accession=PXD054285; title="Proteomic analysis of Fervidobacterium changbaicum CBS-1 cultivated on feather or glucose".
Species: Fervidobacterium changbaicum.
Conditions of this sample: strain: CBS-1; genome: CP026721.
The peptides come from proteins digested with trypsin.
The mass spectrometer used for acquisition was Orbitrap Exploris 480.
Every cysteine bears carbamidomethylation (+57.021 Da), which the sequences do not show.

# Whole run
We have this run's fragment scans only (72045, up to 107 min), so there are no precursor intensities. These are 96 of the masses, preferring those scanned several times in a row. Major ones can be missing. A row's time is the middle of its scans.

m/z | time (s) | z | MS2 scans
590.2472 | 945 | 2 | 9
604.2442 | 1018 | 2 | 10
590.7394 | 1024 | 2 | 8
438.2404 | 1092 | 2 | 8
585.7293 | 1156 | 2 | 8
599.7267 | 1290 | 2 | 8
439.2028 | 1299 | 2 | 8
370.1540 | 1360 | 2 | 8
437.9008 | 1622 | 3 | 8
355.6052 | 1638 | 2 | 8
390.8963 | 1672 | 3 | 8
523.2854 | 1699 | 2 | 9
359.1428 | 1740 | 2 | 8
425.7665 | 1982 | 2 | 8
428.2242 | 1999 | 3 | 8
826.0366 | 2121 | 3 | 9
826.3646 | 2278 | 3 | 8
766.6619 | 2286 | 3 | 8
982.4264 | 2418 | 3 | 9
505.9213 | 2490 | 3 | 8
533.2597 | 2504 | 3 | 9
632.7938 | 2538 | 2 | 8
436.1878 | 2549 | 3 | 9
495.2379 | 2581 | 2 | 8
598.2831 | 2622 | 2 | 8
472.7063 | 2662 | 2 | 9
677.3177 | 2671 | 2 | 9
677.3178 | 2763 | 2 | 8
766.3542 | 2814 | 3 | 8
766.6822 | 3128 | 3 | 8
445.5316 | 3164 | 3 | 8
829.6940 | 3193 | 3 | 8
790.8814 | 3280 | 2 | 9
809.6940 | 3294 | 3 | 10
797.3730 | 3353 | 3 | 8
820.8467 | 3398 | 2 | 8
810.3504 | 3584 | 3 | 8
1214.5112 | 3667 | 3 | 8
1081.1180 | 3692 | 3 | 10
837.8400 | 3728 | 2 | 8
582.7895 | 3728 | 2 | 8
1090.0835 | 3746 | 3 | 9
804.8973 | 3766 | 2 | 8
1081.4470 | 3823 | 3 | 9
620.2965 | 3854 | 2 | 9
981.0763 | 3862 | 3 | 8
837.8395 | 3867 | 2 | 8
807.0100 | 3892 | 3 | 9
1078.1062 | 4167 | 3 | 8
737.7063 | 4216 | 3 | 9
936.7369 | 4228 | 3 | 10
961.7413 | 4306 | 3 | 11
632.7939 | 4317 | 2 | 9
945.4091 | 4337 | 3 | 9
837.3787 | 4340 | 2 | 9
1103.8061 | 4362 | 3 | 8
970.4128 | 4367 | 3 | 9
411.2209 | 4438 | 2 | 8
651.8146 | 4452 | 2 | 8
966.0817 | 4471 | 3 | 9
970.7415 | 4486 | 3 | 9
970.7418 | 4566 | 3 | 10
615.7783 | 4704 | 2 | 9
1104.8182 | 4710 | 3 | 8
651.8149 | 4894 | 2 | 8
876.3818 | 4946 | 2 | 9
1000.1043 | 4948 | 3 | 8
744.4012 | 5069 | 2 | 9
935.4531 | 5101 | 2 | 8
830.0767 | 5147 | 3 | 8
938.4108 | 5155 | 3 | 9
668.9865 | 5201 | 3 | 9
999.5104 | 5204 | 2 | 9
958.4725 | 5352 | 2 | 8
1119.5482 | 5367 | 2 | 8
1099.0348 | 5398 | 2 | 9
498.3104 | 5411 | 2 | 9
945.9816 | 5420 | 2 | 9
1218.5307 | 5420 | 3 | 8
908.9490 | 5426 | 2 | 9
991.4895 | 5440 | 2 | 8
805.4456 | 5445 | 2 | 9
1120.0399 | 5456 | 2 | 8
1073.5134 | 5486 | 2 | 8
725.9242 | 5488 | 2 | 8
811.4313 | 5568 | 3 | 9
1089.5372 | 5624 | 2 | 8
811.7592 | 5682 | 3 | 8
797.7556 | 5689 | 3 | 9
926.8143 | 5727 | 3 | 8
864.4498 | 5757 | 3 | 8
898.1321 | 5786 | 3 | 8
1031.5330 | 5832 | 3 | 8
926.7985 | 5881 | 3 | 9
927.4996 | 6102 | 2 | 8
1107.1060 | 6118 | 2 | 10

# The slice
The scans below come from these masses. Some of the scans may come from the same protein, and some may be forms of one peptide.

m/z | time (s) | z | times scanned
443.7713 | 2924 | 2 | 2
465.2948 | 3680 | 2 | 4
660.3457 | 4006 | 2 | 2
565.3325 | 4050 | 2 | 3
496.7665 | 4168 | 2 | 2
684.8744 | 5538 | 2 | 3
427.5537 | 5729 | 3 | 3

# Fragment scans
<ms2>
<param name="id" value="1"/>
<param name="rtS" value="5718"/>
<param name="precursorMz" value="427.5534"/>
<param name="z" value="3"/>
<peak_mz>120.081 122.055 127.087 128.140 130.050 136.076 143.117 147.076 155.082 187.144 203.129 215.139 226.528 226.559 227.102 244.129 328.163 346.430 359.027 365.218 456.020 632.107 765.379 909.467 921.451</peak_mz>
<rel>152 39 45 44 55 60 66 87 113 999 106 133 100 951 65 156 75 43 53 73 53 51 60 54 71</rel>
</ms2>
Annotation: nothing assigned
Rank 1: unassigned

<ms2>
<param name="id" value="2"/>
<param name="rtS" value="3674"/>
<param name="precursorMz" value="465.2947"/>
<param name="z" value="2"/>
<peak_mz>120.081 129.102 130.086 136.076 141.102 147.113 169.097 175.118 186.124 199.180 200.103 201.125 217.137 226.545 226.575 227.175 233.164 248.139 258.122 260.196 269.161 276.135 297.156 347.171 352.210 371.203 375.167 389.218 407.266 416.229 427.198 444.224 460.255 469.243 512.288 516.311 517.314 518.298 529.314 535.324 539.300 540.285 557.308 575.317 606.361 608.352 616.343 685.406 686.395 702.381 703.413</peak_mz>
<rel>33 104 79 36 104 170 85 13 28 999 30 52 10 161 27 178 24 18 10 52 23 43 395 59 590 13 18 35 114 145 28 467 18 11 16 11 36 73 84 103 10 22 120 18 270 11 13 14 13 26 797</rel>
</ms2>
Annotation:
immonium F: 120.081
y1-18: 129.102
y1-17: 130.086
int. PA-28: 141.102
y1: 147.113
int. PA: 169.097
a2: 199.180
int. AQ: 200.103
b2: 227.175
int. QF-28: 248.139
y2: 260.196
int. QF: 276.135
int. PAQ: 297.156
int. AQF: 347.171
y6^2: 352.210
int. QFI: 389.218
y3: 407.266
int. PAQF: 444.224
int. AQFI: 460.255
y4-18: 517.314
y4-17: 518.298
y4: 535.324
int. PAQFI: 557.308
y5: 606.361
y6: 703.413
Rank 1: IIPAQFIK - high
Protein: Transketolase (CBS1_07350, A0AAE5XBJ7)

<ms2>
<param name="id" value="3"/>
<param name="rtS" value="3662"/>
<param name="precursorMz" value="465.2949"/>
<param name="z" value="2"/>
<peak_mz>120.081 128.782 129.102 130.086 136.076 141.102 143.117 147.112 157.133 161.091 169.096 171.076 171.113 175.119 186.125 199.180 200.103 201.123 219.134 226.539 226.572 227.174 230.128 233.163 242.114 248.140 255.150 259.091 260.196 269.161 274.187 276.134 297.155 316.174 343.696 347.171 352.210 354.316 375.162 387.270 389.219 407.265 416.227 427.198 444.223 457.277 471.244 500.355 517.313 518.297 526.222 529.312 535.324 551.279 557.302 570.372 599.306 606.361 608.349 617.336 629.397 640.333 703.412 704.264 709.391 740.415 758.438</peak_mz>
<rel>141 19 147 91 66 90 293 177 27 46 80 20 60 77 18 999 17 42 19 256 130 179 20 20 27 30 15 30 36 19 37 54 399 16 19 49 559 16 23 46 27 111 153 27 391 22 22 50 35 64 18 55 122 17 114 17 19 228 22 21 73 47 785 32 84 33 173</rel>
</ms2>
The same precursor as scan 2 and at about the same time. Recurring here: scan 2's b2, y1, y2, y3, y4, y5, y6 and y6^2.
Annotation:
immonium F: 120.081
y1-18: 129.102
y1-17: 130.086
int. PA-28: 141.102
y1: 147.112
int. PA: 169.096
a2: 199.180
int. AQ: 200.103
b2: 227.174
int. QF-28: 248.140
y2: 260.196
int. QF: 276.134
int. PAQ: 297.155
y6-17^2: 343.696
int. AQF: 347.171
y6^2: 352.210
int. QFI: 389.219
y3: 407.265
int. PAQF: 444.223
y4-18: 517.313
y4-17: 518.297
y4: 535.324
y5: 606.361
y6: 703.412
Rank 1: IIPAQFIK - high
Protein: Transketolase (CBS1_07350, A0AAE5XBJ7)

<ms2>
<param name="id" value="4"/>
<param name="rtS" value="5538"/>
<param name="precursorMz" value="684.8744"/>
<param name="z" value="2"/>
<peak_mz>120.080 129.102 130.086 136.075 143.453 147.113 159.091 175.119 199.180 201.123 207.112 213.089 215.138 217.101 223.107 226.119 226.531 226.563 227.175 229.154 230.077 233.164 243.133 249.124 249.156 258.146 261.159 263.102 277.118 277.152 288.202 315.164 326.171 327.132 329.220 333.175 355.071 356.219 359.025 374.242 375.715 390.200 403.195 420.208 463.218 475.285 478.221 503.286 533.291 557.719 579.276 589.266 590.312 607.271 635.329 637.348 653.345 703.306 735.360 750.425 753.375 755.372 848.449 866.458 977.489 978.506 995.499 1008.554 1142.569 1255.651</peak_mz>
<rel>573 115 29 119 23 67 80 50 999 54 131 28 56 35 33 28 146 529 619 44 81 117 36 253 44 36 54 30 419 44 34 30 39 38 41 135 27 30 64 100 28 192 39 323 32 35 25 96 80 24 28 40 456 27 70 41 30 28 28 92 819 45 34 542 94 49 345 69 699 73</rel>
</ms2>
Annotation:
immonium F: 120.080
y1-18: 129.102
y1-17: 130.086
immonium Y: 136.075
y1: 147.113
a2: 199.180
int. LS: 201.123
int. EI-28: 215.138
b2: 227.175
int. LF-28: 233.164
int. EI: 243.133
int. FE-28: 249.124
y2-18: 258.146
int. LF: 261.159
int. FE: 277.118
int. IY: 277.152
y3-18: 315.164
y3: 333.175
b3: 374.242
int. LFE: 390.200
y4: 420.208
int. EIYG: 463.218
b4: 503.286
y5: 533.291
y6: 590.312
y7-18: 735.360
y7: 753.375
y8-18: 848.449
y8: 866.458
y9-18: 977.489
y9: 995.499
y10: 1142.569
y11: 1255.651
Rank 1: LLFEIYGLSGEK - high
Protein: Transketolase (CBS1_07350, A0AAE5XBJ7)

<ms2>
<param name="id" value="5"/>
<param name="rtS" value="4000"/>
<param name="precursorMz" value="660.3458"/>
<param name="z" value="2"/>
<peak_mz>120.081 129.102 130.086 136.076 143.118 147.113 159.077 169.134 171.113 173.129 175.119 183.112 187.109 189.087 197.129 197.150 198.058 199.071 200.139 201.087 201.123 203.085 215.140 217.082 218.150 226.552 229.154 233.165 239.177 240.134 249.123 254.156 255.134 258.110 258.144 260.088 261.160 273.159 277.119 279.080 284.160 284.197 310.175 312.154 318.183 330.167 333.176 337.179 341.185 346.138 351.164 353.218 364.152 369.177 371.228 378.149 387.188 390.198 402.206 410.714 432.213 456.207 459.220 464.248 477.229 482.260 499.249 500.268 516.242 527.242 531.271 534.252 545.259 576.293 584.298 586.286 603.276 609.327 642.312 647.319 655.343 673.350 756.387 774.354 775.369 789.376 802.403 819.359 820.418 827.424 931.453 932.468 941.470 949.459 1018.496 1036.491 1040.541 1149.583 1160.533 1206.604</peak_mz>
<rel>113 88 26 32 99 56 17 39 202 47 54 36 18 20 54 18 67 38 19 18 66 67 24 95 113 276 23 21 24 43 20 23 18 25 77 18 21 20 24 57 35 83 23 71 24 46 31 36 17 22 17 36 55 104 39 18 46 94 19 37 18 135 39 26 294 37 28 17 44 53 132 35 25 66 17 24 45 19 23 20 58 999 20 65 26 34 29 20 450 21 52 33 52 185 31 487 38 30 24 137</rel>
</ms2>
Annotation:
immonium F: 120.081
y1-18: 129.102
y1-17: 130.086
a2: 143.118
y1: 147.113
int. PV-28: 169.134
b2: 171.113
int. VS: 187.109
int. SE-28: 189.087
int. PV: 197.129
int. SE-18: 199.071
y2-18: 200.139
y2-17: 201.123
int. SE: 217.082
y2: 218.150
int. GLS-18: 240.134
int. EF-28: 249.123
int. GLS: 258.144
int. SGD: 260.088
int. EF: 277.119
int. PVS: 284.160
b3: 284.197
int. LSE-18: 312.154
int. LSE: 330.167
y3: 333.176
y7^2: 337.179
int. SEF-18: 346.138
b4-18: 353.218
int. SEF: 364.152
b4: 371.228
int. GLSE: 387.188
y4: 390.198
y8^2: 410.714
int. PVSGD: 456.207
y5-18: 459.220
y5: 477.229
b5-18: 482.260
b5: 500.268
int. PVSGDA: 527.242
y6: 576.293
y7-18: 655.343
y7: 673.350
y8-18: 802.403
y8: 820.418
y9-18: 931.453
y9: 949.459
y10: 1036.491
y11: 1149.583
y12: 1206.604
Rank 1: LGLSEFPVSGDAK - high
Protein: Transketolase (CBS1_07350, A0AAE5XBJ7)
Probably co-isolated: M(+15.99)MVNAFAEVYK, 2+, precursor 659.81. Ions: y2 310.175, b3 378.149, y5 609.327, y6 756.387, y7 827.424, y8 941.470, y9 1040.541

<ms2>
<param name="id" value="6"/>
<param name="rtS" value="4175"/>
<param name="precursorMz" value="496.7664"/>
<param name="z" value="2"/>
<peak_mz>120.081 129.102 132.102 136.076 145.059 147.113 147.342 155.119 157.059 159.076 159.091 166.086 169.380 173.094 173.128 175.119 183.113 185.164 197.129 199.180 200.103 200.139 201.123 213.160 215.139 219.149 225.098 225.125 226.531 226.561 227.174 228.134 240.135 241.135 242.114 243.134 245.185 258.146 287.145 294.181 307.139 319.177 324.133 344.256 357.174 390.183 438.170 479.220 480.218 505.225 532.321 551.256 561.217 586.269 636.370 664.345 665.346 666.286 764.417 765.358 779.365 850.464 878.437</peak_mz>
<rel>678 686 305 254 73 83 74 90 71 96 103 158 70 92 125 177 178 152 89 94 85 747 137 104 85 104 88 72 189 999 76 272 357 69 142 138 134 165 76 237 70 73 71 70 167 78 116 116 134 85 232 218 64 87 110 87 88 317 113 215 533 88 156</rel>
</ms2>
Annotation: nothing assigned
Rank 1: none found

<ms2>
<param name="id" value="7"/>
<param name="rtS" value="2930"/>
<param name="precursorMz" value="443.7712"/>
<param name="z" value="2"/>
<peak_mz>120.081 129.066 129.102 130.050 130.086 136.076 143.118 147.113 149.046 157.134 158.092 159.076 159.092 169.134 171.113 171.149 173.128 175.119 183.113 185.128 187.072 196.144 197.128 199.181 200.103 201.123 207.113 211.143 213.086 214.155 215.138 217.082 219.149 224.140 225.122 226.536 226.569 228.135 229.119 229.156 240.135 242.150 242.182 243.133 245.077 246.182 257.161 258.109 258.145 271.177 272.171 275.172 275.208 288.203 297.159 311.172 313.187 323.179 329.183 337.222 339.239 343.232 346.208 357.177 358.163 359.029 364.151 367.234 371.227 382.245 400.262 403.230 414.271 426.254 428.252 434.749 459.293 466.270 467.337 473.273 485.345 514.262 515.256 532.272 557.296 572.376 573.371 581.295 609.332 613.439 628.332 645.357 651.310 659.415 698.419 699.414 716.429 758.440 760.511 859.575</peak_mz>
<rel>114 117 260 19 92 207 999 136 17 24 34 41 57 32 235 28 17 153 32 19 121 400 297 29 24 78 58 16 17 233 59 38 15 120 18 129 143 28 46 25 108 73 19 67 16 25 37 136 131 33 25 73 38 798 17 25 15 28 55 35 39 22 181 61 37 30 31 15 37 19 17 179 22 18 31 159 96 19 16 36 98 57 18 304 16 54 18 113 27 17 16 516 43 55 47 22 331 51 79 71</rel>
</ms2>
Annotation:
y1-18: 129.102
y1-17: 130.086
a2: 143.118
y1: 147.113
b2: 171.113
b3: 228.135
y2-18: 257.161
y2-17: 258.145
y2: 275.172
b4-18: 297.159
int. IAQ: 313.187
y3-17: 329.183
y3: 346.208
int. LGSL: 371.227
b5: 428.252
y4: 459.293
y5: 572.376
y6: 659.415
y7-18: 698.419
y7: 716.429
Rank 1: GLGSLIAQK - high
Protein: Transketolase (CBS1_07350, A0AAE5XBJ7)

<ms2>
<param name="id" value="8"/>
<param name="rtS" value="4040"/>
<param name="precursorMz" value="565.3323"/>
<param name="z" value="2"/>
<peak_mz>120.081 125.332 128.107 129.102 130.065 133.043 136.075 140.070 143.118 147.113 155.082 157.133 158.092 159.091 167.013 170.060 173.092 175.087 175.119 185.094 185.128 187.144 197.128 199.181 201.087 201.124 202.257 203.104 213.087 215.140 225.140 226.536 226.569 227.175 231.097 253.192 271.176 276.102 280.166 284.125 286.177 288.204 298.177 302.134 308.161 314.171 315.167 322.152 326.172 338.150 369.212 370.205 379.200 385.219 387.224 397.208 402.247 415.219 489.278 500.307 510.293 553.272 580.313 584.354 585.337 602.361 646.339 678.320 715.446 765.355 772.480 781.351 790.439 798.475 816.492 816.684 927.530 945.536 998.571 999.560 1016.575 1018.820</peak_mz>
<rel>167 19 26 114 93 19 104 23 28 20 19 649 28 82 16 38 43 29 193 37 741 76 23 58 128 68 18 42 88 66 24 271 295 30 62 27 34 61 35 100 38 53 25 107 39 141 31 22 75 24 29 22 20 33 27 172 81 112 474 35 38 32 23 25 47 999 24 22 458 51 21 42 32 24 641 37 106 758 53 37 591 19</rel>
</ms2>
Annotation:
a2: 157.133
y1-17: 158.092
int. AE-28: 173.092
y1: 175.119
b2: 185.128
int. TI-28: 187.144
int. TI-18: 197.128
int. IL-28: 199.181
int. AE: 201.087
int. LS: 201.124
int. ET-28: 203.104
int. ET-18: 213.087
int. TI: 215.140
int. IL: 227.175
int. ET: 231.097
y2-17: 271.176
int. AET-18: 284.125
a3: 286.177
y2: 288.204
int. AET: 302.134
b3: 314.171
int. LSN: 315.167
y3-17: 385.219
a4: 387.224
b4-18: 397.208
y3: 402.247
b4: 415.219
y4: 489.278
b5-18: 510.293
y5-18: 584.354
y5-17: 585.337
y5: 602.361
y6: 715.446
y7: 816.492
y8-18: 927.530
y8: 945.536
y9-18: 998.571
y9: 1016.575
Rank 1: IAETILSNLR - high
Protein: Transketolase (CBS1_07350, A0AAE5XBJ7)

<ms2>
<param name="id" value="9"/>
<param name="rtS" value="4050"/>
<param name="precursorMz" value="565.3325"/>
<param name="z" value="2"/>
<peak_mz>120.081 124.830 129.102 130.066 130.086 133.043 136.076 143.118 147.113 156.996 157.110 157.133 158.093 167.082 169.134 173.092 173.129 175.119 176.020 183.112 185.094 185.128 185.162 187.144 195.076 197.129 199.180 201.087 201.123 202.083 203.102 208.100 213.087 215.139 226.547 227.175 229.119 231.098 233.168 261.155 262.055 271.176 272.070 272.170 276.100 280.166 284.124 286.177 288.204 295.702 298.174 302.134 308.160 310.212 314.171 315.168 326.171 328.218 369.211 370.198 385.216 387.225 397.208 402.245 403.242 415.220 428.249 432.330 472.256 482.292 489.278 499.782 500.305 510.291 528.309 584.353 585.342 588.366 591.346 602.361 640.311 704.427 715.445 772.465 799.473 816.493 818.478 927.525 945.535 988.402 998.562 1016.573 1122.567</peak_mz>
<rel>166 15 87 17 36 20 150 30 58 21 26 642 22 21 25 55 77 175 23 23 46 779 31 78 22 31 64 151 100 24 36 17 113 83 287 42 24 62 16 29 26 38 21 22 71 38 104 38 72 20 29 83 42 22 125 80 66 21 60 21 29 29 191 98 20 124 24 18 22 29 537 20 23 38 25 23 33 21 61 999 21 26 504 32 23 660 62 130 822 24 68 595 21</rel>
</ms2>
The same precursor as scan 8 and at about the same time. The peaks in common include scan 8's y2, y3, y4, y5, y6, y7, y8 and y9.
Annotation:
y1-18: 157.110
a2: 157.133
y1-17: 158.093
int. AE-28: 173.092
int. LS-28: 173.129
y1: 175.119
int. LS-18: 183.112
b2: 185.128
int. TI-28: 187.144
int. TI-18: 197.129
int. IL-28: 199.180
int. AE: 201.087
int. LS: 201.123
int. SN: 202.083
int. ET-28: 203.102
int. ET-18: 213.087
int. TI: 215.139
int. IL: 227.175
int. ET: 231.098
y2-17: 271.176
int. AET-18: 284.124
a3: 286.177
y2: 288.204
int. AET: 302.134
b3: 314.171
int. LSN: 315.168
y3-17: 385.216
a4: 387.225
b4-18: 397.208
y3: 402.245
b4: 415.220
int. ILSN: 428.249
y4-17: 472.256
y4: 489.278
y9-18^2: 499.782
b5-18: 510.291
y5-18: 584.353
y5: 602.361
y6: 715.445
y7-17: 799.473
y7: 816.493
y8-18: 927.525
y8: 945.535
y9-18: 998.562
y9: 1016.573
Rank 1: IAETILSNLR - high
Protein: Transketolase (CBS1_07350, A0AAE5XBJ7)

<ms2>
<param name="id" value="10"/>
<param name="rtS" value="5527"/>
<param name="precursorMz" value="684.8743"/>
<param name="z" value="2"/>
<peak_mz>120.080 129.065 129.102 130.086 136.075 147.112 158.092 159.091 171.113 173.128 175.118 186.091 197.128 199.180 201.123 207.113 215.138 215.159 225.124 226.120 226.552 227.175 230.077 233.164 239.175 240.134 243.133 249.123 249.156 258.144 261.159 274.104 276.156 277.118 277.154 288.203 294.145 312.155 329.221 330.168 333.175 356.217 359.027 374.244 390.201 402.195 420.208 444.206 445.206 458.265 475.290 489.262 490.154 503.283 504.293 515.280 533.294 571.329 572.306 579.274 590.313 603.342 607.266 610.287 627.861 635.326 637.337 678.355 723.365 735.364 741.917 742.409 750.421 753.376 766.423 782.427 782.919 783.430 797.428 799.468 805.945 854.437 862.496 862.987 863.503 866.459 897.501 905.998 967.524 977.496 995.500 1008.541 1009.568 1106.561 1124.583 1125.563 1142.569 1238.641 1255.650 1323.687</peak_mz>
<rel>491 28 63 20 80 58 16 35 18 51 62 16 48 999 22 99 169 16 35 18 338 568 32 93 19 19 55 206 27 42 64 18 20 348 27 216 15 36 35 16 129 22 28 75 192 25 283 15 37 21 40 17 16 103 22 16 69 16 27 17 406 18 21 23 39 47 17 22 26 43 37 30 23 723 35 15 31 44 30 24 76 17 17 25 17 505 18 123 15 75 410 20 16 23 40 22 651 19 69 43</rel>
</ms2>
The same precursor as scan 4 and at about the same time. Shared peaks include that scan's y4, y5, y6, y7, y8, y9, y10 and y11.
Annotation:
immonium F: 120.080
y1-18: 129.102
y1-17: 130.086
immonium Y: 136.075
y1: 147.112
int. GL: 171.113
int. LS-28: 173.128
a2: 199.180
int. LS: 201.123
int. EI-28: 215.138
int. EI-18: 225.124
b2: 227.175
int. LF-28: 233.164
int. EI: 243.133
int. FE-28: 249.123
y2-18: 258.144
int. LF: 261.159
int. SGE: 274.104
y2: 276.156
int. FE: 277.118
int. IY: 277.154
y3: 333.175
b3: 374.244
int. LFE: 390.201
y4-18: 402.195
y4: 420.208
a4: 475.290
b4: 503.283
y5-18: 515.280
y5: 533.294
y6-18: 572.306
y6: 590.313
y7-18: 735.364
y7: 753.376
y8: 866.459
y9-18: 977.496
y9: 995.500
y10: 1142.569
y11-17: 1238.641
y11: 1255.650
Rank 1: LLFEIYGLSGEK - high
Protein: Transketolase (CBS1_07350, A0AAE5XBJ7)

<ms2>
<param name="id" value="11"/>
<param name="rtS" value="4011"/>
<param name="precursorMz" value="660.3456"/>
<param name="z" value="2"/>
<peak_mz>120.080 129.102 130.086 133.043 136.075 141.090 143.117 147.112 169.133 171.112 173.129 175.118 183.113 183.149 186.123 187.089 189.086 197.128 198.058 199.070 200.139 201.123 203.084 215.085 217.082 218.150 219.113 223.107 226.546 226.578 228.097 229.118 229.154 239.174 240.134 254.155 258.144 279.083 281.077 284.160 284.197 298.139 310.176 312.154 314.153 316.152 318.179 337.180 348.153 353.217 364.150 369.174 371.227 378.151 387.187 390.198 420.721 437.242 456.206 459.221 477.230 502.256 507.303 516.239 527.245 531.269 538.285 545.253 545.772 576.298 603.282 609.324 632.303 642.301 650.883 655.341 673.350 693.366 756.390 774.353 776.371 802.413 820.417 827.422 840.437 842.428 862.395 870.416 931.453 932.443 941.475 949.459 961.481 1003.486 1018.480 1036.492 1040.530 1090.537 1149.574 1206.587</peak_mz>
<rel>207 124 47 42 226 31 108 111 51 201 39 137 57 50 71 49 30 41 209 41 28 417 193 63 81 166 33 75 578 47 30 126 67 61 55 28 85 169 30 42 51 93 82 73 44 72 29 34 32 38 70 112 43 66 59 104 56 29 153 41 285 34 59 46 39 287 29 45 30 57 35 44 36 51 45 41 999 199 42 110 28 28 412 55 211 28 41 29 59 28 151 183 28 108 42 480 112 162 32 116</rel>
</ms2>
Same precursor as scan 5 and at about the same time. The peaks in common include scan 5's y6, y7, y7^2, y8, y9, y10, y11 and y12.
Annotation:
immonium F: 120.080
y1-18: 129.102
y1-17: 130.086
a2: 143.117
y1: 147.112
int. PV-28: 169.133
b2: 171.112
int. SE-28: 189.086
int. PV: 197.128
int. SE-18: 199.070
y2-18: 200.139
y2-17: 201.123
int. SE: 217.082
y2: 218.150
int. GLS-18: 240.134
int. GLS: 258.144
int. PVS: 284.160
b3: 284.197
y3-17: 316.152
y7^2: 337.180
b4-18: 353.217
int. SEF: 364.150
b4: 371.227
int. GLSE: 387.187
y4: 390.198
int. PVSGD: 456.206
y5-18: 459.221
y5: 477.230
int. PVSGDA: 527.245
y6: 576.298
y7-18: 655.341
y7: 673.350
y8-18: 802.413
y8: 820.417
y9-18: 931.453
y9-17: 932.443
y9: 949.459
y10-18: 1018.480
y10: 1036.492
y11: 1149.574
y12: 1206.587
Rank 1: LGLSEFPVSGDAK - high
Protein: Transketolase (CBS1_07350, A0AAE5XBJ7)
Probably co-isolated: M(+15.99)MVNAFAEVYK, 2+, precursor 659.81. Ions: b2 279.083, y2 310.176, b3 378.151, y4 538.285, y5 609.324, y6 756.390, y8 941.475

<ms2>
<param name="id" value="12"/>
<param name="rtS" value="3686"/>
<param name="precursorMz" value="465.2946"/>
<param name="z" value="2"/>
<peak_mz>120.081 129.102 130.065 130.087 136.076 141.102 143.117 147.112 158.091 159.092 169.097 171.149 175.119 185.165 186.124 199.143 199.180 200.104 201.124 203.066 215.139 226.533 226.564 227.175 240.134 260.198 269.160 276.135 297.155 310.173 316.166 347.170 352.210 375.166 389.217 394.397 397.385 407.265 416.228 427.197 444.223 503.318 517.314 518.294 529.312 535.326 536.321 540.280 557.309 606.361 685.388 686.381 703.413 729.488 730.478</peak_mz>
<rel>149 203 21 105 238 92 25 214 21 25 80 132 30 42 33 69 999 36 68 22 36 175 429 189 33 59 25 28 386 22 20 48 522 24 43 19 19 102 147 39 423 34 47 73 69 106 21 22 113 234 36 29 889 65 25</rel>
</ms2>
The same precursor as scan 2 and at about the same time. Shared peaks include that scan's b2, y1, y2, y3, y4, y5, y6 and y6^2.
Annotation:
immonium F: 120.081
y1-18: 129.102
y1-17: 130.087
int. PA-28: 141.102
y1: 147.112
int. PA: 169.097
a2: 199.180
int. AQ: 200.104
b2: 227.175
y2: 260.198
int. QF: 276.135
int. PAQ: 297.155
int. AQF: 347.170
y6^2: 352.210
int. QFI: 389.217
y3: 407.265
int. PAQF: 444.223
y4-18: 517.314
y4-17: 518.294
y4: 535.326
int. PAQFI: 557.309
y5: 606.361
y6-17: 686.381
y6: 703.413
Rank 1: IIPAQFIK - high
Protein: Transketolase (CBS1_07350, A0AAE5XBJ7)

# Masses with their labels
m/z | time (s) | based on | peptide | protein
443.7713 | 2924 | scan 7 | GLGSLIAQK | Transketolase (A0AAE5XBJ7)
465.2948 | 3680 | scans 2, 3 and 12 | IIPAQFIK | Transketolase (A0AAE5XBJ7)
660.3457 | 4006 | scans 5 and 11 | LGLSEFPVSGDAK | Transketolase (A0AAE5XBJ7)
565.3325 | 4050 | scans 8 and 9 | IAETILSNLR | Transketolase (A0AAE5XBJ7)
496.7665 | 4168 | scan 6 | unknown | -
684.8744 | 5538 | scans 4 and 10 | LLFEIYGLSGEK | Transketolase (A0AAE5XBJ7)
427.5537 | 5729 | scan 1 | unknown | -

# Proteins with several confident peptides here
- Scans 2, 3, 4, 5, 7, 8, 9, 10, 11 and 12: 5 peptides of Transketolase (CBS1_07350, A0AAE5XBJ7). These scans cover residues 565-573 and 579-621 of its 621 residues.